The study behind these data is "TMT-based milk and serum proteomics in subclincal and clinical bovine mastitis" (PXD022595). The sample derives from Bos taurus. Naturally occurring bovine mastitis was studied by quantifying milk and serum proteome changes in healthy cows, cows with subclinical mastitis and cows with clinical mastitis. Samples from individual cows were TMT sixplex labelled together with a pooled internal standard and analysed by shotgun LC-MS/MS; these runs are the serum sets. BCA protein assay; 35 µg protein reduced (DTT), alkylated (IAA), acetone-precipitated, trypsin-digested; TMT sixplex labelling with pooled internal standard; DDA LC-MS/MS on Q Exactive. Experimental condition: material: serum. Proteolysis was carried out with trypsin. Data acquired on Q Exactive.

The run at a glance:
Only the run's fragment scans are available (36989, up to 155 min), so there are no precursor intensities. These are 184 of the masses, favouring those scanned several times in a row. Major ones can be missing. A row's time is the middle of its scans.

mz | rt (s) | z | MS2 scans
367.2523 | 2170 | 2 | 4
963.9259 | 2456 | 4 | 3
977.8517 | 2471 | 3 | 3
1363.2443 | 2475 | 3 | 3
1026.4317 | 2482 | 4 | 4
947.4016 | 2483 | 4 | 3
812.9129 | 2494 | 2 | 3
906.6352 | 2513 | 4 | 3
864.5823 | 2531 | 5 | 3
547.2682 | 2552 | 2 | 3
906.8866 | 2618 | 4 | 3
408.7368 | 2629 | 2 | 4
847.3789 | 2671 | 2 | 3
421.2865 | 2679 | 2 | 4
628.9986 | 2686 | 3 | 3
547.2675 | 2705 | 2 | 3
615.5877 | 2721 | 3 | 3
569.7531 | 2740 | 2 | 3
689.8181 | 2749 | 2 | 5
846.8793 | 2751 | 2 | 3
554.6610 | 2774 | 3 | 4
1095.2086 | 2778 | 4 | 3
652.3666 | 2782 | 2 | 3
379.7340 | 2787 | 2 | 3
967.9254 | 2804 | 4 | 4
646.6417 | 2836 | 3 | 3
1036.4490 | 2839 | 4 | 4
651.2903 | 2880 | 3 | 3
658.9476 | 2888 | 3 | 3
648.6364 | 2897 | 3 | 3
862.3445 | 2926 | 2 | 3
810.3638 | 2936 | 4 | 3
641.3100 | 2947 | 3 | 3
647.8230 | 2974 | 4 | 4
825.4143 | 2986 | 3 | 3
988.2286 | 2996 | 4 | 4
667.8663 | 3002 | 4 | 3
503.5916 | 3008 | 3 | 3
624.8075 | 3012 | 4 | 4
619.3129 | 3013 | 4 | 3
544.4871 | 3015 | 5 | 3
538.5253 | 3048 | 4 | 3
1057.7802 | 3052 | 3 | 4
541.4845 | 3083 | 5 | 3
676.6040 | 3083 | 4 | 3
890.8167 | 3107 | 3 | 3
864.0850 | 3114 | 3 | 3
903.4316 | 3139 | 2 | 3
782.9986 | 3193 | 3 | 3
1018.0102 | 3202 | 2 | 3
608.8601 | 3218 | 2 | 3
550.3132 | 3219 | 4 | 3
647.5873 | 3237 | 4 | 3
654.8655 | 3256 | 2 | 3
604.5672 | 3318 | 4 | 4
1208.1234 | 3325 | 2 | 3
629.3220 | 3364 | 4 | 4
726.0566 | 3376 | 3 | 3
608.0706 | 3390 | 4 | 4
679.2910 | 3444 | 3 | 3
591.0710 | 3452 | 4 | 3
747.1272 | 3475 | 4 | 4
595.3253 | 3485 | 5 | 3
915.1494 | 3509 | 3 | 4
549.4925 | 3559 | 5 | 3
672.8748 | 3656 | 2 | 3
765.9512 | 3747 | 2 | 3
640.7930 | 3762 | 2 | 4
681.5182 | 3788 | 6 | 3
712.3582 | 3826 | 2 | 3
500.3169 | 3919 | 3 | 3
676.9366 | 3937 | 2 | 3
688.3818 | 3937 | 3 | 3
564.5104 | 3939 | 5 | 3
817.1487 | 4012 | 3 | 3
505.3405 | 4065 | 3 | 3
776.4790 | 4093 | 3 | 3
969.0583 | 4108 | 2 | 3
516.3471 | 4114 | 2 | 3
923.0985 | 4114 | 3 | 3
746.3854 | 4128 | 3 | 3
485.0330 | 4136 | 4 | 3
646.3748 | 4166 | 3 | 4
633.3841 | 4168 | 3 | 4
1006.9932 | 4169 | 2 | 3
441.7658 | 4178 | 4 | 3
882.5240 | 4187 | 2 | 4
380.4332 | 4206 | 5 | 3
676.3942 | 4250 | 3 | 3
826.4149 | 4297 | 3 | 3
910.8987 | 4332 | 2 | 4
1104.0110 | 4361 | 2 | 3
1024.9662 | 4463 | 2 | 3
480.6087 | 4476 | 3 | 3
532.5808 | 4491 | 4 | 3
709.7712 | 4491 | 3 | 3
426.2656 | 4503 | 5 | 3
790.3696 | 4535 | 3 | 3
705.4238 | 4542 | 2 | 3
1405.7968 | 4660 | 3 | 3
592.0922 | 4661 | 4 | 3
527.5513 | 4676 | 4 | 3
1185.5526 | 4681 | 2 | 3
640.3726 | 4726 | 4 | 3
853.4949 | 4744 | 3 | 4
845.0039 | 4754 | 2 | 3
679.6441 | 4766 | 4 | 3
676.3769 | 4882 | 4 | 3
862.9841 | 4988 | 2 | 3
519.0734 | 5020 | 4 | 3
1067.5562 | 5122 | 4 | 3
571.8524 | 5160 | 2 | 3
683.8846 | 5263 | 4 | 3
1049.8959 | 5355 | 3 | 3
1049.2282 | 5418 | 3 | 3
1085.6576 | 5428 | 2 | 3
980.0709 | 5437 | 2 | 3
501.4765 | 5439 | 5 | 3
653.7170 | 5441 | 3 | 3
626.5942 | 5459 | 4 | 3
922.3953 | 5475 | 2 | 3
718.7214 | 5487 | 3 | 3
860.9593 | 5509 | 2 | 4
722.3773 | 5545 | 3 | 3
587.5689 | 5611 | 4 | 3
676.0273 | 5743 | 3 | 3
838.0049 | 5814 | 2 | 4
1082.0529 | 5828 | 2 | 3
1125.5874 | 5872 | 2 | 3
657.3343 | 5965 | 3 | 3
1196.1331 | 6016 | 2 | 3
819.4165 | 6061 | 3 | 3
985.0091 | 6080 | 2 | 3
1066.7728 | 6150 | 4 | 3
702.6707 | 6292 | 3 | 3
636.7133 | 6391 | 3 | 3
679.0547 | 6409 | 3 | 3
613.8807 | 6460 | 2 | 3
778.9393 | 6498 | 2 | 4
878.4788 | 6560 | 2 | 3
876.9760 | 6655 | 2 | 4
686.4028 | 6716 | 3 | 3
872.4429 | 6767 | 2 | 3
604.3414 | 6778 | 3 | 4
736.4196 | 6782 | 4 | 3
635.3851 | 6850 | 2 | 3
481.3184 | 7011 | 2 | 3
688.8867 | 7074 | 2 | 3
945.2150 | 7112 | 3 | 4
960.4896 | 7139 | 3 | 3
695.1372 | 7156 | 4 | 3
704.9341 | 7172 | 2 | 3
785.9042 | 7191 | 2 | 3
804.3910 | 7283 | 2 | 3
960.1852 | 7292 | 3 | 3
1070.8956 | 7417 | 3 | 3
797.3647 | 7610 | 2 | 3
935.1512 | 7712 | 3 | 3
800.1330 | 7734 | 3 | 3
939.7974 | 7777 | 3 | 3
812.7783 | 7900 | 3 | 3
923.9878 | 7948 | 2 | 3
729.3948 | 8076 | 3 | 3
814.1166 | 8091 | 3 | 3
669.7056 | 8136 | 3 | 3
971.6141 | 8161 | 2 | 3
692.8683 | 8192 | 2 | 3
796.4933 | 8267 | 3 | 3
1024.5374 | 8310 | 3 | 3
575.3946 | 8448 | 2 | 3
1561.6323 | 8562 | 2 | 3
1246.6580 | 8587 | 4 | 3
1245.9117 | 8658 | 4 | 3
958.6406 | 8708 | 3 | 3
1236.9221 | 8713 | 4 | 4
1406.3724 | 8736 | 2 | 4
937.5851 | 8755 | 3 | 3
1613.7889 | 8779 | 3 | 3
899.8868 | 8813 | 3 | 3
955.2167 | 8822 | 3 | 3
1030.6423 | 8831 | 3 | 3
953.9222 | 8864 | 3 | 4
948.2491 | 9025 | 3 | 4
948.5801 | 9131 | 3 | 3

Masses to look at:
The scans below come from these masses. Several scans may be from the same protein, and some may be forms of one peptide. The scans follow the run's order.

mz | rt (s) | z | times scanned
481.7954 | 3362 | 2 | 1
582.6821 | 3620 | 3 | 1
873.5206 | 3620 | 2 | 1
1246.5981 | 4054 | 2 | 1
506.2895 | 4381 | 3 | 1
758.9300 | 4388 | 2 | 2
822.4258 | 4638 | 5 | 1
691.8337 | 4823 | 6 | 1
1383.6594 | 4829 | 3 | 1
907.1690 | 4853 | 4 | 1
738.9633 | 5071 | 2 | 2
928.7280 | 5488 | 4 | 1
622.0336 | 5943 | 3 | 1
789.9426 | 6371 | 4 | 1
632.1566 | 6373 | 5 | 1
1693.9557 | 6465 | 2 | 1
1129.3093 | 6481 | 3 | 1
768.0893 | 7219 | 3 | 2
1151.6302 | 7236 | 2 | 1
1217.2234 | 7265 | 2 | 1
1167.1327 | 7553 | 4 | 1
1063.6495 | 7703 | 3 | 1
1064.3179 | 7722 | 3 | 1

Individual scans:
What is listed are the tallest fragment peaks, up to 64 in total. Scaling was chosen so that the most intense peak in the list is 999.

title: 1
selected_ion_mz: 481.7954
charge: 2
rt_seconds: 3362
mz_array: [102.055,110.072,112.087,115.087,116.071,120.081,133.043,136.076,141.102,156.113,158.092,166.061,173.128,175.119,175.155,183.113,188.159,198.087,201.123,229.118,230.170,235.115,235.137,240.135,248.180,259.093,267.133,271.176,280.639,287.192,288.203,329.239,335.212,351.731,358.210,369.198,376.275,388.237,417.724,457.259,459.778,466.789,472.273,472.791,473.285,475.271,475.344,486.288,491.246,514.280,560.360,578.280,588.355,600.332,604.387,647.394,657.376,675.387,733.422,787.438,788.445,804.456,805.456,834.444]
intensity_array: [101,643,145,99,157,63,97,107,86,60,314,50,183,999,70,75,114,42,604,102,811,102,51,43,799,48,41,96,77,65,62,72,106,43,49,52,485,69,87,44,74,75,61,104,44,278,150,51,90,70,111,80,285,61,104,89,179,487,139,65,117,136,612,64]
Putative peptide: [TMT6plex]-GTSLSIR
Confidence in the match: 99%
Runners-up: none
Labelled peaks: 112.09 -> imm(R-NH3), 158.09 -> y1-NH3, 175.12 -> y1, 230.17 -> intact tag, 271.18 -> y2-NH3, 287.19 -> b1, 288.20 -> y2, 358.21 -> y3-NH3, 388.24 -> b2, 457.26 -> b3-H2O, 472.79 -> prec-H2O^2+, 473.29 -> prec-NH3^2+, 475.27 -> b3, 560.36 -> a4, 588.36 -> b4, 647.39 -> a5, 657.38 -> b5-H2O, 675.39 -> b5

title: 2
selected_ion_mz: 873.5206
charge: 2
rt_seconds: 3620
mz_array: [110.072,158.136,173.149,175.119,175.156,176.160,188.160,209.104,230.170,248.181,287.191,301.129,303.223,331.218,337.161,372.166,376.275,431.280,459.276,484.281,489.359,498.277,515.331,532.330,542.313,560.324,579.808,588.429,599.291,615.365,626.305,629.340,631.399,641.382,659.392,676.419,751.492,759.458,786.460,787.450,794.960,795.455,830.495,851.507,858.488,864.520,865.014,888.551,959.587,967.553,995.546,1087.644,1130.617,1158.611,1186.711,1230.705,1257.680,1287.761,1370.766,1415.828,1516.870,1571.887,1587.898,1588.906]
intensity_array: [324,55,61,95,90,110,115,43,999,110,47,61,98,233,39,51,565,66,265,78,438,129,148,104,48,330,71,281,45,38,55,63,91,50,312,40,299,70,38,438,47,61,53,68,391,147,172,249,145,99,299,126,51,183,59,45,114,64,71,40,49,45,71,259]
Putative peptide: [TMT6plex]-TQTVQAHYVLK[TMT6plex]
Confidence in the match: 99%
Runners-up: none
Labelled peaks: 110.07 -> imm(H), 209.10 -> internal-AH, 230.17 -> intact tag, 301.13 -> internal-HY, 303.22 -> a1, 331.22 -> b1, 337.16 -> internal-QAH, 372.17 -> internal-AHY, 376.28 -> y1, 431.28 -> a2, 459.28 -> b2, 489.36 -> y2, 498.28 -> b7^2+, 532.33 -> a3, 542.31 -> b3-H2O, 560.32 -> b3, 579.81 -> b8^2+, 588.43 -> y3, 629.34 -> b9^2+, 631.40 -> a4, 641.38 -> b4-H2O, 659.39 -> b4, 751.49 -> y4, 759.46 -> a5, 787.45 -> b5, 830.50 -> a6, 858.49 -> b6, 864.52 -> prec-H2O^2+, 865.01 -> prec-H2O^2+ M+1, 888.55 -> y5, 959.59 -> y6, 967.55 -> a7, 995.55 -> b7, 1087.64 -> y7, 1130.62 -> a8, 1158.61 -> b8, 1186.71 -> y8, 1257.68 -> b9, 1287.76 -> y9, 1370.77 -> b10, 1415.83 -> y10

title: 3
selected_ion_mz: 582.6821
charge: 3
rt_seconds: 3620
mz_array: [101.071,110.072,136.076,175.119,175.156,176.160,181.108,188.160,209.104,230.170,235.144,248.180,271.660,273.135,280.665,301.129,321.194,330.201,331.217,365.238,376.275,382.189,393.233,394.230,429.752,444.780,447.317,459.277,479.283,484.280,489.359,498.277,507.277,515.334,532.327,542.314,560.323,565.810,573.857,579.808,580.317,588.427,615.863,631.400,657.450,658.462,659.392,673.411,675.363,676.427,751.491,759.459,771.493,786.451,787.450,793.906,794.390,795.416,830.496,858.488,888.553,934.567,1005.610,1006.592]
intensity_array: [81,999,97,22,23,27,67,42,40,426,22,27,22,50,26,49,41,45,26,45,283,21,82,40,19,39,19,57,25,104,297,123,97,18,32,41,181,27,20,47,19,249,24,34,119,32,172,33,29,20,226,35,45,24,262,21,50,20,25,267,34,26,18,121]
Same neutral mass as scan 2, in a different charge state and at about the same time. Recurring here: that scan's b6, b7^2+, b8^2+, y1, y2, y3, y4 and y5.
Putative peptide: [TMT6plex]-TQTVQAHYVLK[TMT6plex]
Confidence in the match: 99%
Runners-up: none
Labelled peaks: 101.07 -> imm(Q), 110.07 -> imm(H), 136.08 -> imm(Y), 181.11 -> internal-AH-CO, 209.10 -> internal-AH, 230.17 -> intact tag, 273.14 -> internal-HY-CO, 301.13 -> internal-HY, 331.22 -> b1, 376.28 -> y1, 444.78 -> y5^2+, 459.28 -> b2, 489.36 -> y2, 498.28 -> b7^2+, 532.33 -> a3, 542.31 -> b3-H2O, 560.32 -> b3, 579.81 -> b8^2+, 588.43 -> y3, 631.40 -> a4, 659.39 -> b4, 751.49 -> y4, 759.46 -> a5, 787.45 -> b5, 830.50 -> a6, 858.49 -> b6, 888.55 -> y5

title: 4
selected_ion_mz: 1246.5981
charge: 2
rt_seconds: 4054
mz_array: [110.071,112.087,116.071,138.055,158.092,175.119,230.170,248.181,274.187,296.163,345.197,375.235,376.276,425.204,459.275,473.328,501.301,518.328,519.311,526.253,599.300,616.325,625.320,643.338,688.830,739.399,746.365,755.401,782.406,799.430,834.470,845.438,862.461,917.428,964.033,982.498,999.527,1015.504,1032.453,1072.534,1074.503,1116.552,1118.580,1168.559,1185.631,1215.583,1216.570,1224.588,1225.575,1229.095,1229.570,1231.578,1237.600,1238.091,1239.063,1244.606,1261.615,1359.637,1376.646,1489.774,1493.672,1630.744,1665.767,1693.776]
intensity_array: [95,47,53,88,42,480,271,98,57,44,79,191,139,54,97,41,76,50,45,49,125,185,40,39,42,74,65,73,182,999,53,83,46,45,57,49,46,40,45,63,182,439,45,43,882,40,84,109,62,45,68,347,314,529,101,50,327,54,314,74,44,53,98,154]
Putative peptide: [TMT6plex]-N[Deamidated]RDFVHFDDTSEPPTETVR
Confidence in the match: 99%
Runners-up: none
Labelled peaks: 110.07 -> imm(H), 112.09 -> imm(R-NH3), 158.09 -> y1-NH3, 175.12 -> y1, 230.17 -> intact tag, 274.19 -> y2, 296.16 -> internal-PPT, 345.20 -> b1, 375.24 -> y3, 425.20 -> internal-EPPT, 501.30 -> b2, 526.25 -> internal-PPTET, 599.30 -> b3-NH3, 616.33 -> b3, 625.32 -> internal-PPTETV, 688.83 -> b9^2+, 746.37 -> b4-NH3, 782.41 -> y7-NH3, 799.43 -> y7, 834.47 -> a5, 845.44 -> b5-NH3, 862.46 -> b5, 982.50 -> b6-NH3, 999.53 -> b6, 1015.50 -> y9, 1074.50 -> y18^2+, 1116.55 -> y10, 1231.58 -> y11, 1237.60 -> prec-H2O^2+, 1238.09 -> prec-NH3^2+, 1261.62 -> b8, 1376.65 -> b9, 1493.67 -> y13, 1630.74 -> y14, 1665.77 -> a12, 1693.78 -> b12

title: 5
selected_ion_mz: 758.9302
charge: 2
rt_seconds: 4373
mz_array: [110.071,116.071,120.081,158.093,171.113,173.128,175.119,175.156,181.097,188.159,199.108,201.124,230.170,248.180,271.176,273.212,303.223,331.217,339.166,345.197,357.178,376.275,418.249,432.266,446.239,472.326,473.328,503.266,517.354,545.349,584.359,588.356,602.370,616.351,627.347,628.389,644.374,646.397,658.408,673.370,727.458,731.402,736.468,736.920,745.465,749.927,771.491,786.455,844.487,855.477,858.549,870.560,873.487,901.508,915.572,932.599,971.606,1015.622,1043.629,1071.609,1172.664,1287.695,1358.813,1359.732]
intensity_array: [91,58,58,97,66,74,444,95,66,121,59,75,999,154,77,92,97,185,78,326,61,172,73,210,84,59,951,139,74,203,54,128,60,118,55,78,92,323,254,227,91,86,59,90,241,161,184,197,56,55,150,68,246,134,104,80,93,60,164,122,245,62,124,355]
Putative peptide: [TMT6plex]-DTGLGLSPTASLR
Confidence in the match: 99%
Runners-up: none
Labelled peaks: 158.09 -> y1-NH3, 175.12 -> y1, 230.17 -> intact tag, 271.18 -> y2-NH3, 345.20 -> b1, 357.18 -> internal-SPTA, 418.25 -> a2, 503.27 -> b3, 588.36 -> a4, 616.35 -> b4, 627.35 -> y6-NH3, 644.37 -> y6, 673.37 -> b5, 731.40 -> y7, 749.93 -> prec-H2O^2+, 786.46 -> b6, 844.49 -> y8, 855.48 -> b7-H2O, 873.49 -> b7, 901.51 -> y9, 1172.66 -> y12

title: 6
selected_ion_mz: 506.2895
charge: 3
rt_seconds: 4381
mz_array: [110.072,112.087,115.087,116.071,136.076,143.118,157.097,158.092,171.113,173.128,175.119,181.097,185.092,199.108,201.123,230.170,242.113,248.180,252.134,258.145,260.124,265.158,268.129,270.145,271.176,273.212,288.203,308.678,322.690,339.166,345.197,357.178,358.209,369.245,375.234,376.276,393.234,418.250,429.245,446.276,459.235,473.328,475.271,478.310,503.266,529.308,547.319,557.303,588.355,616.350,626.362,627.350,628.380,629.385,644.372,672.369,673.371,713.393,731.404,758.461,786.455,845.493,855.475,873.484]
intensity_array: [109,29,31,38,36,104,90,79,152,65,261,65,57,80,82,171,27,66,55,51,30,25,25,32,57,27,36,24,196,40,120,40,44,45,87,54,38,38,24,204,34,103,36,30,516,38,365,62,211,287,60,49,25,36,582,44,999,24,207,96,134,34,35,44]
Same neutral mass as scan 5, at another charge and at about the same time. Shared peaks include scan 5's b3, b4, b5, b6, b7, y1, y6 and y7.
Putative peptide: [TMT6plex]-DTGLGLSPTASLR
Confidence in the match: 99%
Runners-up: none
Labelled peaks: 112.09 -> imm(R-NH3), 143.12 -> internal-GL-CO, 157.10 -> internal-SP-CO, 158.09 -> y1-NH3, 171.11 -> internal-GL, 173.13 -> internal-LS-CO, 175.12 -> y1, 181.10 -> internal-PT-H2O, 185.09 -> internal-SP, 199.11 -> internal-PT, 201.12 -> internal-LS, 230.17 -> intact tag, 242.11 -> internal-TAS-H2O, 252.13 -> internal-PTA-H2O, 258.15 -> internal-GLS, 260.12 -> internal-TAS, 265.16 -> y5-H2O^2+, 270.15 -> internal-PTA, 271.18 -> y2-NH3, 288.20 -> y2, 322.69 -> y6^2+, 345.20 -> b1, 357.18 -> internal-SPTA, 358.21 -> y3-NH3, 375.23 -> y3, 418.25 -> a2, 429.25 -> y4-NH3, 446.28 -> y4, 475.27 -> a3, 503.27 -> b3, 529.31 -> y5-H2O, 547.32 -> y5, 588.36 -> a4, 616.35 -> b4, 626.36 -> y6-H2O, 627.35 -> y6-NH3, 644.37 -> y6, 673.37 -> b5, 713.39 -> y7-H2O, 731.40 -> y7, 758.46 -> a6, 786.46 -> b6, 845.49 -> a7, 855.48 -> b7-H2O, 873.48 -> b7

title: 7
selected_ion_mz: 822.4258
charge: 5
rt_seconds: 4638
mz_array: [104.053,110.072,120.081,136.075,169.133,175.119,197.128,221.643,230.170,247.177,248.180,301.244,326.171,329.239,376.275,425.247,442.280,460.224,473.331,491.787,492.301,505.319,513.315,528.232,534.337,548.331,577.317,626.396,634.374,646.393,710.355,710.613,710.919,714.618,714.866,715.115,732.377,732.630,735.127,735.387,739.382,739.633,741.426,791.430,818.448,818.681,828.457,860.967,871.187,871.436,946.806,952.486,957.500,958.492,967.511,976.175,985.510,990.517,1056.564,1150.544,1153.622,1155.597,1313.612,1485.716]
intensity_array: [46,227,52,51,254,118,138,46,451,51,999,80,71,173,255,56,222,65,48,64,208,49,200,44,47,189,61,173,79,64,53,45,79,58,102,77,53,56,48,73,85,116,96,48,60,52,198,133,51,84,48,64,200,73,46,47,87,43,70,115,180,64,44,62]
Putative peptide: [TMT6plex]-GGIVRSGTHTLPVEQGDM[Oxidation]QGHFSMSVPVESDIAPVAR via the M+1 peak
Confidence in the match: 40%
Runners-up: [TMT6plex]-GGIVRSGTHTLPVEQGDMQGHFSM[Oxidation]SVPVESDIAPVAR via the M+1 peak, probability 40%
The peaks do not settle the modification site.
Labelled peaks under the best match: 104.05 -> imm(M), 110.07 -> imm(H), 120.08 -> imm(F), 175.12 -> y1, 221.64 -> y4^2+, 230.17 -> intact tag, 326.17 -> internal-PVE, 425.25 -> y4-NH3, 442.28 -> y4, 513.32 -> y5, 528.23 -> internal-PVESD, 577.32 -> y11^2+, 626.40 -> y6, 741.43 -> y7, 828.46 -> y8, 957.50 -> y9, 967.51 -> b17^2+, 1056.56 -> y10, 1153.62 -> y11

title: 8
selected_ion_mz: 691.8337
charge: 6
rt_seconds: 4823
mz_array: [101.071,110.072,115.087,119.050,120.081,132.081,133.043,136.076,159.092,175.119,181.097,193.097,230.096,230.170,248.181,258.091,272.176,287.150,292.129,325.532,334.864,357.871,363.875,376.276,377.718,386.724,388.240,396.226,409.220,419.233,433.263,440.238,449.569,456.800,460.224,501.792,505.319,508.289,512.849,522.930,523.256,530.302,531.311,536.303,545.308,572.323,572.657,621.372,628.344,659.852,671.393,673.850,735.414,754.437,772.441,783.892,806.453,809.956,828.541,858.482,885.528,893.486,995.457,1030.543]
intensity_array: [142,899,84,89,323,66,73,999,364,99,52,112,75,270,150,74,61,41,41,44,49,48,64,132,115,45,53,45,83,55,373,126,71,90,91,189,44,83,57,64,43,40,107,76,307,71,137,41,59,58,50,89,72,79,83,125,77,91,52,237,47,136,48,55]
Putative peptide: [TMT6plex]-YK[TMT6plex]DHSPC[Carbamidomethyl]YGYQWLSEEHQDAYHSANLVFSR
Confidence in the match: 99%
Runners-up: none
Labelled peaks: 101.07 -> imm(Q), 110.07 -> imm(H), 120.08 -> imm(F), 133.04 -> imm(C(cam)), 136.08 -> imm(Y), 159.09 -> imm(W), 175.12 -> y1, 230.10 -> internal-PC[Carbamidomethyl]-CO, 230.17 -> intact tag, 258.09 -> internal-PC[Carbamidomethyl], 292.13 -> internal-YQ, 334.86 -> b4^3+, 363.88 -> b5^3+, 396.23 -> b6^3+, 409.22 -> y3, 433.26 -> b3^2+, 449.57 -> b7^3+, 501.79 -> b4^2+, 508.29 -> y4, 522.93 -> b9^3+, 536.30 -> b5-H2O^2+, 545.31 -> b5^2+, 621.37 -> y5, 673.85 -> b7^2+, 735.41 -> y6, 783.89 -> b9^2+, 806.45 -> y7, 893.49 -> y8, 995.46 -> y17^2+, 1030.54 -> y9

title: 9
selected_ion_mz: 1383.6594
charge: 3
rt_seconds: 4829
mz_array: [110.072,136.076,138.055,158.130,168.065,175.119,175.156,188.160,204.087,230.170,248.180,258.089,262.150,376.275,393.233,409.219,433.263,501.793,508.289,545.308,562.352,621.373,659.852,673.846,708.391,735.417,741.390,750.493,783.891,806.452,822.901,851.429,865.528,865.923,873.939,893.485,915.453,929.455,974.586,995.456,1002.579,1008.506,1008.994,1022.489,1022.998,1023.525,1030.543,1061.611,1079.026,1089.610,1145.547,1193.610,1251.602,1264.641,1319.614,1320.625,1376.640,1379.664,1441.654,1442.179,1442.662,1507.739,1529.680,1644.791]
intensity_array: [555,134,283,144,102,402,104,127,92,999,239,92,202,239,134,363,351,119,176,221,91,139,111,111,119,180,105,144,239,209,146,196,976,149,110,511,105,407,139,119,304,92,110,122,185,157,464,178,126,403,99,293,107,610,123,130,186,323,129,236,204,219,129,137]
Putative peptide: [TMT6plex]-YK[TMT6plex]DHSPC[Carbamidomethyl]YGYQWLSEEHQDAYHSANLVFSR via the M+3 peak
Confidence in the match: 99%
Runners-up: none
Labelled peaks: 110.07 -> imm(H), 136.08 -> imm(Y), 175.12 -> y1, 230.17 -> intact tag, 258.09 -> internal-PC[Carbamidomethyl], 262.15 -> y2, 393.23 -> b1, 409.22 -> y3, 433.26 -> b3^2+, 501.79 -> b4^2+, 508.29 -> y4, 545.31 -> b5^2+, 621.37 -> y5, 673.85 -> b7^2+, 735.42 -> y6, 750.49 -> b2, 783.89 -> b9^2+, 806.45 -> y7, 822.90 -> y14^2+, 865.53 -> b3, 893.49 -> y8, 929.46 -> b11^2+, 974.59 -> a4, 995.46 -> y17^2+, 1002.58 -> b4, 1022.49 -> b12^2+, 1023.00 -> b12^2+ M+1, 1030.54 -> y9, 1061.61 -> a5, 1079.03 -> b13^2+, 1089.61 -> b5, 1193.61 -> y10, 1251.60 -> b16^2+, 1264.64 -> y11, 1376.64 -> prec-H2O^3+, 1379.66 -> y12, 1441.65 -> b19^2+, 1507.74 -> y13, 1644.79 -> y14

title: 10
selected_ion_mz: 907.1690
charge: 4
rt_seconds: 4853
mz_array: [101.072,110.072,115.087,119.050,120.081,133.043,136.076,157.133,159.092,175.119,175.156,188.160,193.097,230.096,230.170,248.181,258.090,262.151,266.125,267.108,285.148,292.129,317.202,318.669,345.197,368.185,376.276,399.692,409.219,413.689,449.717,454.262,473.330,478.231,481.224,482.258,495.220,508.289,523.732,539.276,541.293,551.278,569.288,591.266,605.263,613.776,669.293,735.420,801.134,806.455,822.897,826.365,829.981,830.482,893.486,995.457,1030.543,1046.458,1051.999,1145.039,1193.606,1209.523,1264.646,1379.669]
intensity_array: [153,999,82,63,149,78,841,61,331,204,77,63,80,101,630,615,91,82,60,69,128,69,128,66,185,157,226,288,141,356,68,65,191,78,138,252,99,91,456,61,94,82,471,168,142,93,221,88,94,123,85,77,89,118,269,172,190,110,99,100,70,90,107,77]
Against scan 8, this peptide measures about 520.31 Da lighter. Recurring here: that scan's y1, y3, y4, y6, y7, y8, y9 and y17^2+. Shifted by that mass, divided by the ion's charge: that scan's b5^2+ to 285.15 (b3^2+ here), b7^2+ to 413.69 (b5^2+ here), b9^2+ to 523.73 (b7^2+ here).
Putative peptide: [TMT6plex]-DHSPC[Carbamidomethyl]YGYQWLSEEHQDAYHSANLVFSR
Confidence in the match: 99%
Runners-up: none
Labelled peaks: 101.07 -> imm(Q), 110.07 -> imm(H), 120.08 -> imm(F), 133.04 -> imm(C(cam)), 136.08 -> imm(Y), 159.09 -> imm(W), 175.12 -> y1, 230.10 -> internal-PC[Carbamidomethyl]-CO, 230.17 -> intact tag, 258.09 -> internal-PC[Carbamidomethyl], 262.15 -> y2, 266.13 -> internal-HQ, 267.11 -> internal-EH, 285.15 -> b3^2+, 292.13 -> internal-YQ, 317.20 -> a1, 345.20 -> b1, 409.22 -> y3, 413.69 -> b5^2+, 454.26 -> a2, 482.26 -> b2, 495.22 -> b6^2+, 508.29 -> y4, 523.73 -> b7^2+, 541.29 -> a3, 551.28 -> b3-H2O, 569.29 -> b3, 605.26 -> b8^2+, 669.29 -> b9^2+, 735.42 -> y6, 806.46 -> y7, 822.90 -> y14^2+, 826.37 -> b5, 893.49 -> y8, 995.46 -> y17^2+, 1030.54 -> y9, 1046.46 -> b7, 1052.00 -> y18^2+, 1145.04 -> y19^2+, 1193.61 -> y10, 1209.52 -> b8, 1264.65 -> y11, 1379.67 -> y12

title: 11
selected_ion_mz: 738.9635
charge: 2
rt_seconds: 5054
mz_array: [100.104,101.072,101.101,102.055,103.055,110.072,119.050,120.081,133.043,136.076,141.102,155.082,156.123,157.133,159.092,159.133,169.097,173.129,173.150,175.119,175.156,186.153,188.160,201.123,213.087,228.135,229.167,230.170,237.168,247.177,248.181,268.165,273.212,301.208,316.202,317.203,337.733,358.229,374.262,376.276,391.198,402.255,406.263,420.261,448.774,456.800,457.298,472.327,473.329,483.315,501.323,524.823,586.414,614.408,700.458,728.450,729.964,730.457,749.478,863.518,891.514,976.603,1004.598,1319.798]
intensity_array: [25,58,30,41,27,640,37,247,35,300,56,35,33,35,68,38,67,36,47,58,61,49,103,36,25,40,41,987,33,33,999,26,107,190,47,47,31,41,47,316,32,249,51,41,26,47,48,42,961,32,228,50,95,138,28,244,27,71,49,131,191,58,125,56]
Putative peptide: [TMT6plex]-ATVLNYLPK[TMT6plex]
Confidence in the match: 99%
Runners-up: none
Labelled peaks: 136.08 -> imm(Y), 173.13 -> internal-TV-CO, 201.12 -> internal-TV, 228.14 -> internal-LN, 230.17 -> intact tag, 273.21 -> a1, 301.21 -> b1, 374.26 -> a2, 376.28 -> y1, 391.20 -> internal-LNY, 402.26 -> b2, 473.33 -> y2, 483.32 -> b3-H2O, 501.32 -> b3, 586.41 -> y3, 614.41 -> b4, 700.46 -> a5, 728.45 -> b5, 729.96 -> prec-H2O^2+, 730.46 -> prec-NH3^2+, 749.48 -> y4, 863.52 -> y5, 891.51 -> b6, 976.60 -> y6, 1004.60 -> b7

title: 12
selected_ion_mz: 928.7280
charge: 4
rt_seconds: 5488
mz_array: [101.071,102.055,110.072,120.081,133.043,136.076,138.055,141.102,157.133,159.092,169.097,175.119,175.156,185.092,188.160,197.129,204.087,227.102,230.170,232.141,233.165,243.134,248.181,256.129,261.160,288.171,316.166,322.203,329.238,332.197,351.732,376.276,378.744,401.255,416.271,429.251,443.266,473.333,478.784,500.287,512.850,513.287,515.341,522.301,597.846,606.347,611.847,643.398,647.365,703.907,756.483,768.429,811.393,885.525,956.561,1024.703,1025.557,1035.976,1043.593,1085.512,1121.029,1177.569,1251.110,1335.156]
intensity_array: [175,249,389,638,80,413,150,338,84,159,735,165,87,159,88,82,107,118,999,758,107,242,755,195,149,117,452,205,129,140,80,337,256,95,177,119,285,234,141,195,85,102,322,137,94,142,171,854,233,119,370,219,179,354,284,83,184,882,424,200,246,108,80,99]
Putative peptide: [TMT6plex]-VSVQLEASPAFLAVPEK[TMT6plex]EQETYC[Carbamidomethyl]IC[Carbamidomethyl]GN[Deamidated]GR
Confidence in the match: 95%
Runners-up: none
Labelled peaks: 101.07 -> imm(Q), 102.06 -> imm(E), 120.08 -> imm(F), 133.04 -> imm(C(cam)), 136.08 -> imm(Y), 175.12 -> y1, 230.17 -> intact tag, 232.14 -> y2, 256.13 -> internal-ASP, 316.17 -> internal-PAF, 329.24 -> b1, 332.20 -> internal-AFL, 416.27 -> b2, 429.25 -> internal-PAFL, 500.29 -> internal-PAFLA, 515.34 -> b3, 643.40 -> b4, 756.48 -> b5, 885.53 -> b6, 956.56 -> b7, 1035.98 -> y15^2+, 1043.59 -> b8, 1085.51 -> y16^2+, 1121.03 -> y17^2+, 1177.57 -> y18^2+, 1251.11 -> y19^2+, 1335.16 -> y21^2+

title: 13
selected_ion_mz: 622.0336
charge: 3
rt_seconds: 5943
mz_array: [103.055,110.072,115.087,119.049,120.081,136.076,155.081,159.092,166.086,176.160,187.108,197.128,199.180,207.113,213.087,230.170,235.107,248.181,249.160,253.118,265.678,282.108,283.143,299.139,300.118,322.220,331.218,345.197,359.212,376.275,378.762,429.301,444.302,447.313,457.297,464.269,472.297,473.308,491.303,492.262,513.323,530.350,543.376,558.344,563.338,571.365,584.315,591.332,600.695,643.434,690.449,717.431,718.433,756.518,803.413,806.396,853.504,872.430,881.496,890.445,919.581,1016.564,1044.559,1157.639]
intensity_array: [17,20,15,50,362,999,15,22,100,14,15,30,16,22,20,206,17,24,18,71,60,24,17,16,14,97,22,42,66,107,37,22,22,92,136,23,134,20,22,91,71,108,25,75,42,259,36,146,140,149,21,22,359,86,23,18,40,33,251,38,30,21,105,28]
Putative peptide: [TMT6plex]-ELVFYYLIM[Oxidation]AK[TMT6plex]
Confidence in the match: 90%
Runners-up: none
Labelled peaks: 120.08 -> imm(F), 136.08 -> imm(Y), 230.17 -> intact tag, 331.22 -> a1, 359.21 -> b1, 376.28 -> y1, 429.30 -> y2-H2O, 444.30 -> a2, 447.31 -> y2, 472.30 -> b2, 530.35 -> y3-CH4SO, 571.37 -> b3, 600.70 -> prec-CH4SO^3+, 643.43 -> y4-CH4SO, 718.43 -> b4, 756.52 -> y5-CH4SO, 853.50 -> a5, 881.50 -> b5, 919.58 -> y6-CH4SO, 1016.56 -> a6, 1044.56 -> b6, 1157.64 -> b7

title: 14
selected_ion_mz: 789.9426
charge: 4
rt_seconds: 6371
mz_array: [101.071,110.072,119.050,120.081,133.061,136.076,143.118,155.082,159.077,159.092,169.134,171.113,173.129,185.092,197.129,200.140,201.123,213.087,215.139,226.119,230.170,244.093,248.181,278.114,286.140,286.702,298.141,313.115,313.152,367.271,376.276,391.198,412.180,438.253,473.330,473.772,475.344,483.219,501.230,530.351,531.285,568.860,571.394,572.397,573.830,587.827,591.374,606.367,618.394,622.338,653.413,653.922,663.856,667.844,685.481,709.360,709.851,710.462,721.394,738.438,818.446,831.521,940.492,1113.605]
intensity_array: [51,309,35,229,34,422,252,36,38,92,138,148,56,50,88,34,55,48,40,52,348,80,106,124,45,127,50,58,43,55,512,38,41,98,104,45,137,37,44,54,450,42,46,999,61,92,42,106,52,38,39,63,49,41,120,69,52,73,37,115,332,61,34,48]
Putative peptide: AVDQSVLLMRPEAELSAATVYNLLPVK[TMT6plex]
Confidence in the match: 90%
Runners-up: none
Labelled peaks: 101.07 -> imm(Q), 136.08 -> imm(Y), 143.12 -> a2, 171.11 -> b2, 230.17 -> intact tag, 286.14 -> b3, 286.70 -> y3^2+, 298.14 -> internal-PEA, 376.28 -> y1, 391.20 -> internal-YNL, 475.34 -> y2, 483.22 -> b5-H2O, 501.23 -> b5, 572.40 -> y3, 685.48 -> y4, 1113.61 -> b10

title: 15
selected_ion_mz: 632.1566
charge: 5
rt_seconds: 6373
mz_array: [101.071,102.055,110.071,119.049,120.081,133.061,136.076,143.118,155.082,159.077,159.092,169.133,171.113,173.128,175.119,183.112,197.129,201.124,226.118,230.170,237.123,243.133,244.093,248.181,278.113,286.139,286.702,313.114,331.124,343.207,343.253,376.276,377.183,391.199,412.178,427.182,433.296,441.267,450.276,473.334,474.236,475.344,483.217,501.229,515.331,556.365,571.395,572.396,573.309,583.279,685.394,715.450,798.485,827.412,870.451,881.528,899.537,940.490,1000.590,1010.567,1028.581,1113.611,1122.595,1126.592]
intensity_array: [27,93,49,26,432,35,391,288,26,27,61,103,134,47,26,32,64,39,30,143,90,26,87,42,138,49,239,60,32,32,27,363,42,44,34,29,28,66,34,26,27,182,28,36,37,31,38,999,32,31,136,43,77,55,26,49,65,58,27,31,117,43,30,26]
The same neutral mass as scan 14, at another charge and at about the same time. Shared peaks include that scan's b2, b3, b5, b10, y1, y2, y3 and y3^2+.
Putative peptide: AVDQSVLLMRPEAELSAATVYNLLPVK[TMT6plex]
Confidence in the match: 90%
Runners-up: none
Labelled peaks: 101.07 -> imm(Q), 102.06 -> imm(E), 136.08 -> imm(Y), 143.12 -> a2, 159.08 -> internal-SA, 169.13 -> internal-PV-CO, 171.11 -> b2, 173.13 -> internal-LS-CO, 183.11 -> internal-LS-H2O, 197.13 -> internal-PV, 201.12 -> internal-LS, 230.17 -> intact tag, 243.13 -> internal-EL, 244.09 -> internal-DQ, 278.11 -> internal-YN, 286.14 -> b3, 286.70 -> y3^2+, 313.11 -> internal-DQS-H2O, 331.12 -> internal-DQS, 376.28 -> y1, 377.18 -> internal-VYN, 391.20 -> internal-YNL, 427.18 -> internal-PEAE, 475.34 -> y2, 483.22 -> b5-H2O, 501.23 -> b5, 572.40 -> y3, 870.45 -> b16^2+, 1113.61 -> b10

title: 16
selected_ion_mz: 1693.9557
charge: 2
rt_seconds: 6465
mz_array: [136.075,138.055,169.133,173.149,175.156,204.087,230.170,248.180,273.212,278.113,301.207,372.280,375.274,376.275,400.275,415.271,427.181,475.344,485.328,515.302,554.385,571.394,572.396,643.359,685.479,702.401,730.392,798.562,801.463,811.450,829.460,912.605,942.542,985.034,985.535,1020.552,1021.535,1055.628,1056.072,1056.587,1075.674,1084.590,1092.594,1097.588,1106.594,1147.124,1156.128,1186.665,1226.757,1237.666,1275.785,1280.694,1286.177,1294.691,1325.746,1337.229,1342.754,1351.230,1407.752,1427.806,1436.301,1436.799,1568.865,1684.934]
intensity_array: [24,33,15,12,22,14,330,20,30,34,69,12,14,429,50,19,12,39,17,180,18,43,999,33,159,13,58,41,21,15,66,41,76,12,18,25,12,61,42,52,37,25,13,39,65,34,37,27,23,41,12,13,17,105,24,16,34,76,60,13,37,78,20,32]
Putative peptide: [TMT6plex]-AVDQSVLLMRPEAELSAATVYNLLPVK[TMT6plex] via the M+1 peak
Confidence in the match: 90%
Runners-up: none
Labelled peaks: 136.08 -> imm(Y), 230.17 -> intact tag, 273.21 -> a1, 278.11 -> internal-YN, 301.21 -> b1, 372.28 -> a2, 376.28 -> y1, 400.28 -> b2, 427.18 -> internal-PEAE, 475.34 -> y2, 515.30 -> b3, 554.39 -> y3-H2O, 572.40 -> y3, 643.36 -> b4, 685.48 -> y4, 702.40 -> a5, 730.39 -> b5, 798.56 -> y5, 801.46 -> a6, 811.45 -> b6-H2O, 829.46 -> b6, 912.61 -> y6, 942.54 -> b7, 985.03 -> b16^2+, 985.54 -> b16^2+ M+1, 1020.55 -> b17^2+, 1055.63 -> b8, 1056.07 -> b18^2+, 1075.67 -> y7, 1097.59 -> b19-H2O^2+, 1106.59 -> b19^2+, 1147.12 -> b20-H2O^2+, 1156.13 -> b20^2+, 1186.67 -> b9, 1237.67 -> b21^2+, 1275.79 -> y9, 1286.18 -> b22-NH3^2+, 1294.69 -> b22^2+, 1325.75 -> b10-NH3, 1351.23 -> b23^2+, 1427.81 -> y24-NH3^2+, 1436.30 -> y24^2+, 1436.80 -> y24^2+ M+1, 1568.87 -> b12, 1684.93 -> prec-NH3^2+

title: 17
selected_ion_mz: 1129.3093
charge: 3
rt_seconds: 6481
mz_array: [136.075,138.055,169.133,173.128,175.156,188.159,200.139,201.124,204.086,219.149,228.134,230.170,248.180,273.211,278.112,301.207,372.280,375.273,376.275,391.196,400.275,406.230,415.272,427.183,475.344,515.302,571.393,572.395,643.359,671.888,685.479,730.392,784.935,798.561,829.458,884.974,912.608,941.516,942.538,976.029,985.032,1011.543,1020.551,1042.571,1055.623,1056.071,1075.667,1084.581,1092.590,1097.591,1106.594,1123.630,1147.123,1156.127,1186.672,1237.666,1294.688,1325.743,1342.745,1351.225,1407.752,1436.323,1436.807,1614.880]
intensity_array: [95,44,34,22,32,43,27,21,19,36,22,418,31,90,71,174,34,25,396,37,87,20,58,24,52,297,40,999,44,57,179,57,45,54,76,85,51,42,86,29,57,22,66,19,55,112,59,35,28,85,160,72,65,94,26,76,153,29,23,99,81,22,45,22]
Relative to scan 15, the neutral mass is about 229.16 Da heavier. Recurring here: that scan's y1, y2 and y3. Moved by the same mass, divided by the ion's charge: scan 15's b2 to 400.28, b3 to 515.30, b5 to 730.39, b16^2+ to 985.03.
Putative peptide: [TMT6plex]-AVDQSVLLMRPEAELSAATVYNLLPVK[TMT6plex]
Confidence in the match: 99%
Runners-up: none
Labelled peaks: 136.08 -> imm(Y), 173.13 -> internal-LS-CO, 200.14 -> internal-NL-CO, 201.12 -> internal-LS, 228.13 -> internal-NL, 230.17 -> intact tag, 273.21 -> a1, 278.11 -> internal-YN, 301.21 -> b1, 372.28 -> a2, 376.28 -> y1, 391.20 -> internal-YNL, 400.28 -> b2, 427.18 -> internal-PEAE, 475.34 -> y2, 515.30 -> b3, 572.40 -> y3, 643.36 -> b4, 671.89 -> b10^2+, 685.48 -> y4, 730.39 -> b5, 784.94 -> b12^2+, 798.56 -> y5, 829.46 -> b6, 884.97 -> b14^2+, 912.61 -> y6, 941.52 -> b15^2+, 942.54 -> b7, 976.03 -> b16-H2O^2+, 985.03 -> b16^2+, 1011.54 -> b17-H2O^2+, 1020.55 -> b17^2+, 1055.62 -> b8, 1056.07 -> b18^2+, 1075.67 -> y7, 1097.59 -> b19-H2O^2+, 1106.59 -> b19^2+, 1123.63 -> prec-NH3^3+, 1147.12 -> b20-H2O^2+, 1156.13 -> b20^2+, 1186.67 -> b9, 1237.67 -> b21^2+, 1294.69 -> b22^2+, 1325.74 -> b10-NH3, 1351.23 -> b23^2+, 1407.75 -> b24^2+, 1436.32 -> y24^2+

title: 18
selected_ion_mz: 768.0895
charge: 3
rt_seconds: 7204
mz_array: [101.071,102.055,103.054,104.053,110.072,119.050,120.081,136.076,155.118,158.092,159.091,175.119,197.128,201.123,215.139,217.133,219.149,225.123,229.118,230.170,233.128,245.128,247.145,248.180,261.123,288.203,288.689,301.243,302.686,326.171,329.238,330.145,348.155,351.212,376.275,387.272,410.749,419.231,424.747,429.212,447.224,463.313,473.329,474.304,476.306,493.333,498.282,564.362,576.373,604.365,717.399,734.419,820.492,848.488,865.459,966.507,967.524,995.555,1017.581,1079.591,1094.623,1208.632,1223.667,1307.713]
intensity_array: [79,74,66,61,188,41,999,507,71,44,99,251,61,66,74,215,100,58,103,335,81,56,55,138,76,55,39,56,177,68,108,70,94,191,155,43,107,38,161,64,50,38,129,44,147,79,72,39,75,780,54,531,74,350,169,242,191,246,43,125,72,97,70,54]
Putative peptide: [TMT6plex]-VFQPFFVELTMPYSVIR
Confidence in the match: 99%
Runners-up: none
Labelled peaks: 101.07 -> imm(Q), 102.06 -> imm(E), 104.05 -> imm(M), 120.08 -> imm(F), 136.08 -> imm(Y), 158.09 -> y1-NH3, 175.12 -> y1, 197.13 -> internal-LT-H2O, 201.12 -> internal-VE-CO, 215.14 -> internal-LT, 217.13 -> internal-PF-CO, 219.15 -> internal-FV-CO, 229.12 -> internal-VE, 230.17 -> intact tag, 233.13 -> internal-PY-CO, 245.13 -> internal-PF, 247.15 -> internal-FV, 261.12 -> internal-PY, 288.20 -> y2, 301.24 -> a1, 329.24 -> b1, 330.15 -> internal-PYS-H2O, 348.16 -> internal-PYS, 387.27 -> y3, 447.22 -> internal-PYSV, 474.30 -> y4, 476.31 -> b2, 576.37 -> a3, 604.37 -> b3, 717.40 -> y6-NH3, 734.42 -> y6, 820.49 -> a5, 848.49 -> b5, 865.46 -> y7, 966.51 -> y8, 995.56 -> b6, 1079.59 -> y9, 1094.62 -> b7, 1208.63 -> y10, 1223.67 -> b8, 1307.71 -> y11

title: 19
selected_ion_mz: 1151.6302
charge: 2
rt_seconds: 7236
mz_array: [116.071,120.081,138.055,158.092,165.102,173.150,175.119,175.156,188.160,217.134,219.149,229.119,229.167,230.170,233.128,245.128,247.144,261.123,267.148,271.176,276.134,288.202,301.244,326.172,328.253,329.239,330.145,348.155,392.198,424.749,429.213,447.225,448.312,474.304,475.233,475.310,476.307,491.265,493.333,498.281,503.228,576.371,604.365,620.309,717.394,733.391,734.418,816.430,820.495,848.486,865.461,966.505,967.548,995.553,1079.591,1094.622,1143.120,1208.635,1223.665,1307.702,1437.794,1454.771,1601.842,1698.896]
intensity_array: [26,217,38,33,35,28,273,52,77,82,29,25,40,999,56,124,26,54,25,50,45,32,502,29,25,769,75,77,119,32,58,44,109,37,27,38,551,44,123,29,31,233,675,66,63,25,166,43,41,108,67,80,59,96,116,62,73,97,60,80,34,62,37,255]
Same neutral mass as scan 18, at another charge. The peaks in common include that scan's y2, y4, y6, y7, y8, y9, y10 and y11.
Putative peptide: [TMT6plex]-VFQPFFVELTMPYSVIR
Confidence in the match: 99%
Runners-up: none
Labelled peaks: 120.08 -> imm(F), 158.09 -> y1-NH3, 175.12 -> y1, 217.13 -> internal-PF-CO, 219.15 -> internal-FV-CO, 229.12 -> internal-VE, 230.17 -> intact tag, 233.13 -> internal-PY-CO, 245.13 -> internal-PF, 247.14 -> internal-FV, 261.12 -> internal-PY, 271.18 -> y2-NH3, 276.13 -> internal-FQ, 288.20 -> y2, 301.24 -> a1, 329.24 -> b1, 330.15 -> internal-TMP, 348.16 -> internal-PYS, 392.20 -> internal-PFF, 447.23 -> internal-PYSV, 448.31 -> a2, 474.30 -> y4, 476.31 -> b2, 491.27 -> internal-PFFV, 576.37 -> a3, 604.37 -> b3, 620.31 -> internal-PFFVE, 717.39 -> y6-NH3, 733.39 -> internal-PFFVEL, 734.42 -> y6, 820.50 -> a5, 848.49 -> b5, 865.46 -> y7, 966.51 -> y8, 995.55 -> b6, 1079.59 -> y9, 1094.62 -> b7, 1143.12 -> prec-NH3^2+, 1208.64 -> y10, 1223.67 -> b8, 1307.70 -> y11, 1437.79 -> b10, 1454.77 -> y12, 1601.84 -> y13, 1698.90 -> y14

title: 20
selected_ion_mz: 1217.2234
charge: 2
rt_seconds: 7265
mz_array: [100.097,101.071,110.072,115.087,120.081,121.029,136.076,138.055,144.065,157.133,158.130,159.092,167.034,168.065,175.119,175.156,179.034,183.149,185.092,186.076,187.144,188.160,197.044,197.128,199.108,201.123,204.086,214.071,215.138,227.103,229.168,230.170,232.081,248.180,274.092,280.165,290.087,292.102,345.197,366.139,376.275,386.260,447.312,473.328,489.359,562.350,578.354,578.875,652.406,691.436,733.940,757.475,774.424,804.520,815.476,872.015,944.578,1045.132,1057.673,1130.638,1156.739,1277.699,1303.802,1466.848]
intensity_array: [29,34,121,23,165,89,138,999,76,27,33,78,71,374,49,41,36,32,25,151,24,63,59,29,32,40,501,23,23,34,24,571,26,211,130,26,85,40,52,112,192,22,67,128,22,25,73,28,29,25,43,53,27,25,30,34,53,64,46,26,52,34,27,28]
Putative peptide: [TMT6plex]-DLK[TMT6plex]ELVFYYLIMAK[TMT6plex]
Confidence in the match: 99%
Runners-up: none
Labelled peaks: 120.08 -> imm(F), 136.08 -> imm(Y), 230.17 -> intact tag, 345.20 -> b1, 376.28 -> y1, 447.31 -> y2, 578.35 -> y3, 652.41 -> b7^2+, 691.44 -> y4, 733.94 -> b8^2+, 804.52 -> y5, 815.48 -> b9^2+, 872.02 -> b10^2+, 944.58 -> b4, 1045.13 -> y13^2+, 1057.67 -> b5, 1130.64 -> y7, 1156.74 -> b6, 1277.70 -> y8, 1303.80 -> b7, 1466.85 -> b8

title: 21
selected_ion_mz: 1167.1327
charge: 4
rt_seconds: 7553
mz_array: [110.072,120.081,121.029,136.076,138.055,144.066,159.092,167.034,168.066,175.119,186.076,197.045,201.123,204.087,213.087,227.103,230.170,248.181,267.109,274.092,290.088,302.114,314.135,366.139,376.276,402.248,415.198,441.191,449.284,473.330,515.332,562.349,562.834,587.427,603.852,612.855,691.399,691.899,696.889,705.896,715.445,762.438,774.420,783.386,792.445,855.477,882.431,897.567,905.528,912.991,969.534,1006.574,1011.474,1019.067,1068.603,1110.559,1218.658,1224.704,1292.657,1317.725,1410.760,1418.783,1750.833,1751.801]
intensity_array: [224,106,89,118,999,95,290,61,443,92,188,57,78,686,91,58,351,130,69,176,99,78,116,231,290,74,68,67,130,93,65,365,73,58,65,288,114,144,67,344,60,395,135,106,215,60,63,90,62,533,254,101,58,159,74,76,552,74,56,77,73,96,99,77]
Putative peptide: [TMT6plex]-K[TMT6plex]YFPETWIWDLVVVSSSGVHEVEVTVPDTITEWK[TMT6plex] via the M+2 peak
Confidence in the match: 99%
Runners-up: none
Labelled peaks: 110.07 -> imm(H), 120.08 -> imm(F), 136.08 -> imm(Y), 159.09 -> imm(W), 201.12 -> internal-VT, 213.09 -> internal-PD, 227.10 -> internal-PE, 230.17 -> intact tag, 267.11 -> internal-HE, 302.11 -> internal-WD, 314.14 -> internal-PDT, 376.28 -> y1, 415.20 -> internal-IWD, 449.28 -> b3^2+, 587.43 -> b1, 603.85 -> b6-H2O^2+, 612.86 -> b6^2+, 691.40 -> y3, 696.89 -> b7-H2O^2+, 705.90 -> b7^2+, 762.44 -> b8^2+, 792.45 -> y4, 855.48 -> b9^2+, 897.57 -> b3, 905.53 -> y5, 912.99 -> b10^2+, 969.53 -> b11^2+, 1006.57 -> y6, 1019.07 -> b12^2+, 1068.60 -> b13^2+, 1218.66 -> y8, 1224.70 -> b6, 1317.73 -> y9, 1418.78 -> y10

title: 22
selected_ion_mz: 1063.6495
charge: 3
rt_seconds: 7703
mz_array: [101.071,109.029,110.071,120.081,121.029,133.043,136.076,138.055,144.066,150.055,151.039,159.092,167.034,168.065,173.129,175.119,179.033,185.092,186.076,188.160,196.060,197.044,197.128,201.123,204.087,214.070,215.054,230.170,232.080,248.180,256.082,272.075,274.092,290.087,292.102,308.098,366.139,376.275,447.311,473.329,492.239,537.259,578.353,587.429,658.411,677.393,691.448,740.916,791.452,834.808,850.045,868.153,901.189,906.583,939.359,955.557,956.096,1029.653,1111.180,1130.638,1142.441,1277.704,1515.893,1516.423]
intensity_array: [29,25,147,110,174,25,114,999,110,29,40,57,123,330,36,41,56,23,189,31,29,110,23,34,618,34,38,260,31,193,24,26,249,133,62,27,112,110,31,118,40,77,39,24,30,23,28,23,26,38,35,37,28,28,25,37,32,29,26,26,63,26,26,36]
Putative peptide: [TMT6plex]-GQVLK[TMT6plex]DLK[TMT6plex]ELVFYYLIMAK[TMT6plex] via the M+1 peak
Confidence in the match: 90%
Runners-up: none
Labelled peaks: 101.07 -> imm(Q), 120.08 -> imm(F), 136.08 -> imm(Y), 230.17 -> intact tag, 376.28 -> y1, 447.31 -> y2, 578.35 -> y3, 691.45 -> y4, 850.05 -> b9^2+, 906.58 -> b10^2+, 1029.65 -> b12^2+, 1111.18 -> b13^2+, 1130.64 -> y7, 1277.70 -> y8

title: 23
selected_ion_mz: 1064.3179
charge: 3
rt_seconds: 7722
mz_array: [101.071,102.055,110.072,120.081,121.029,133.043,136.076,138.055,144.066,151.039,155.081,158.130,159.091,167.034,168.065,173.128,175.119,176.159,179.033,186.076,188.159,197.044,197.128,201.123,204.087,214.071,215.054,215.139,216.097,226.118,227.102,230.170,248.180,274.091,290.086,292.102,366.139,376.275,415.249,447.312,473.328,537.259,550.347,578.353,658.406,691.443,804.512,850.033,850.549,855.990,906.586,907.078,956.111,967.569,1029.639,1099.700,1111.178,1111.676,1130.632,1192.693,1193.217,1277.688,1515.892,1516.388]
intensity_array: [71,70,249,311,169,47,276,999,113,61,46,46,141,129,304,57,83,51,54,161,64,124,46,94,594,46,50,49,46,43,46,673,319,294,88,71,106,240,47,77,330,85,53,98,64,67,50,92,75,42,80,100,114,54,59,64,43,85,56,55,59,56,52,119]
Putative peptide: [TMT6plex]-GQVLK[TMT6plex]DLK[TMT6plex]ELVFYYLIMAK[TMT6plex] via the M+3 peak
Confidence in the match: 99%
Runners-up: none
Labelled peaks: 101.07 -> imm(Q), 102.06 -> imm(E), 120.08 -> imm(F), 136.08 -> imm(Y), 230.17 -> intact tag, 376.28 -> y1, 415.25 -> b2, 447.31 -> y2, 550.35 -> b6^2+, 578.35 -> y3, 691.44 -> y4, 804.51 -> y5, 850.03 -> b9^2+, 906.59 -> b10^2+, 956.11 -> b11^2+, 967.57 -> y6, 1029.64 -> b12^2+, 1099.70 -> b6, 1111.18 -> b13^2+, 1111.68 -> b13^2+ M+1, 1130.63 -> y7, 1192.69 -> b14^2+

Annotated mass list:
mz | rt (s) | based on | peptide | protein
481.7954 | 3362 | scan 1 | [TMT6plex]-GTSLSIR | A2M
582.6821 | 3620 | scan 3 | [TMT6plex]-TQTVQAHYVLK[TMT6plex] | A2M
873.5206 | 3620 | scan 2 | [TMT6plex]-TQTVQAHYVLK[TMT6plex] | A2M
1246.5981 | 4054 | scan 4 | [TMT6plex]-N[Deamidated]RDFVHFDDTSEPPTETVR | A2M
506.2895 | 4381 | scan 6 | [TMT6plex]-DTGLGLSPTASLR | A2M
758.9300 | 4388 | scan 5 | [TMT6plex]-DTGLGLSPTASLR | A2M
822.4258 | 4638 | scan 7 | [TMT6plex]-GGIVRSGTHTLPVEQGDM[Oxidation]QGHFSMSVPVESDIAPVAR via the M+1 peak (site uncertain) | A2M
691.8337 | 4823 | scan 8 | [TMT6plex]-YK[TMT6plex]DHSPC[Carbamidomethyl]YGYQWLSEEHQDAYHSANLVFSR | A2M
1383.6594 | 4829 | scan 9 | [TMT6plex]-YK[TMT6plex]DHSPC[Carbamidomethyl]YGYQWLSEEHQDAYHSANLVFSR via the M+3 peak | A2M
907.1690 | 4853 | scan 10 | [TMT6plex]-DHSPC[Carbamidomethyl]YGYQWLSEEHQDAYHSANLVFSR | A2M
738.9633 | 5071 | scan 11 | [TMT6plex]-ATVLNYLPK[TMT6plex] | A2M
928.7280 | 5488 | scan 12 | [TMT6plex]-VSVQLEASPAFLAVPEK[TMT6plex]EQETYC[Carbamidomethyl]IC[Carbamidomethyl]GN[Deamidated]GR | A2M
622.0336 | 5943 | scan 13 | [TMT6plex]-ELVFYYLIM[Oxidation]AK[TMT6plex] | A2M
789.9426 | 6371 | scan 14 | AVDQSVLLMRPEAELSAATVYNLLPVK[TMT6plex] | A2M
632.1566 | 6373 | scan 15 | AVDQSVLLMRPEAELSAATVYNLLPVK[TMT6plex] | A2M
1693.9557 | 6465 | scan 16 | [TMT6plex]-AVDQSVLLMRPEAELSAATVYNLLPVK[TMT6plex] via the M+1 peak | A2M
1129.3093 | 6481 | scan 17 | [TMT6plex]-AVDQSVLLMRPEAELSAATVYNLLPVK[TMT6plex] | A2M
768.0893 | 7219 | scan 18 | [TMT6plex]-VFQPFFVELTMPYSVIR | A2M
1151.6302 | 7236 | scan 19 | [TMT6plex]-VFQPFFVELTMPYSVIR | A2M
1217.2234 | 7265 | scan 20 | [TMT6plex]-DLK[TMT6plex]ELVFYYLIMAK[TMT6plex] | A2M
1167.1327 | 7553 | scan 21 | [TMT6plex]-K[TMT6plex]YFPETWIWDLVVVSSSGVHEVEVTVPDTITEWK[TMT6plex] via the M+2 peak | A2M
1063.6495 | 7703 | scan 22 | [TMT6plex]-GQVLK[TMT6plex]DLK[TMT6plex]ELVFYYLIMAK[TMT6plex] via the M+1 peak | A2M
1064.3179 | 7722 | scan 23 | [TMT6plex]-GQVLK[TMT6plex]DLK[TMT6plex]ELVFYYLIMAK[TMT6plex] via the M+3 peak | A2M

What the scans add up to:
- Scans 1, 2, 3, 4, 5, 6, 7, 8, 9, 10, 11, 12, 13, 14, 15, 16, 17, 18, 19, 20, 21, 22 and 23: 15 peptides of Alpha-2-macroglobulin (A2M, Q7SIH1). These scans cover residues 416-422, 425-454, 473-539, 599-625, 716-768, 777-806, 814-822 and 826-854 of its 1510 residues.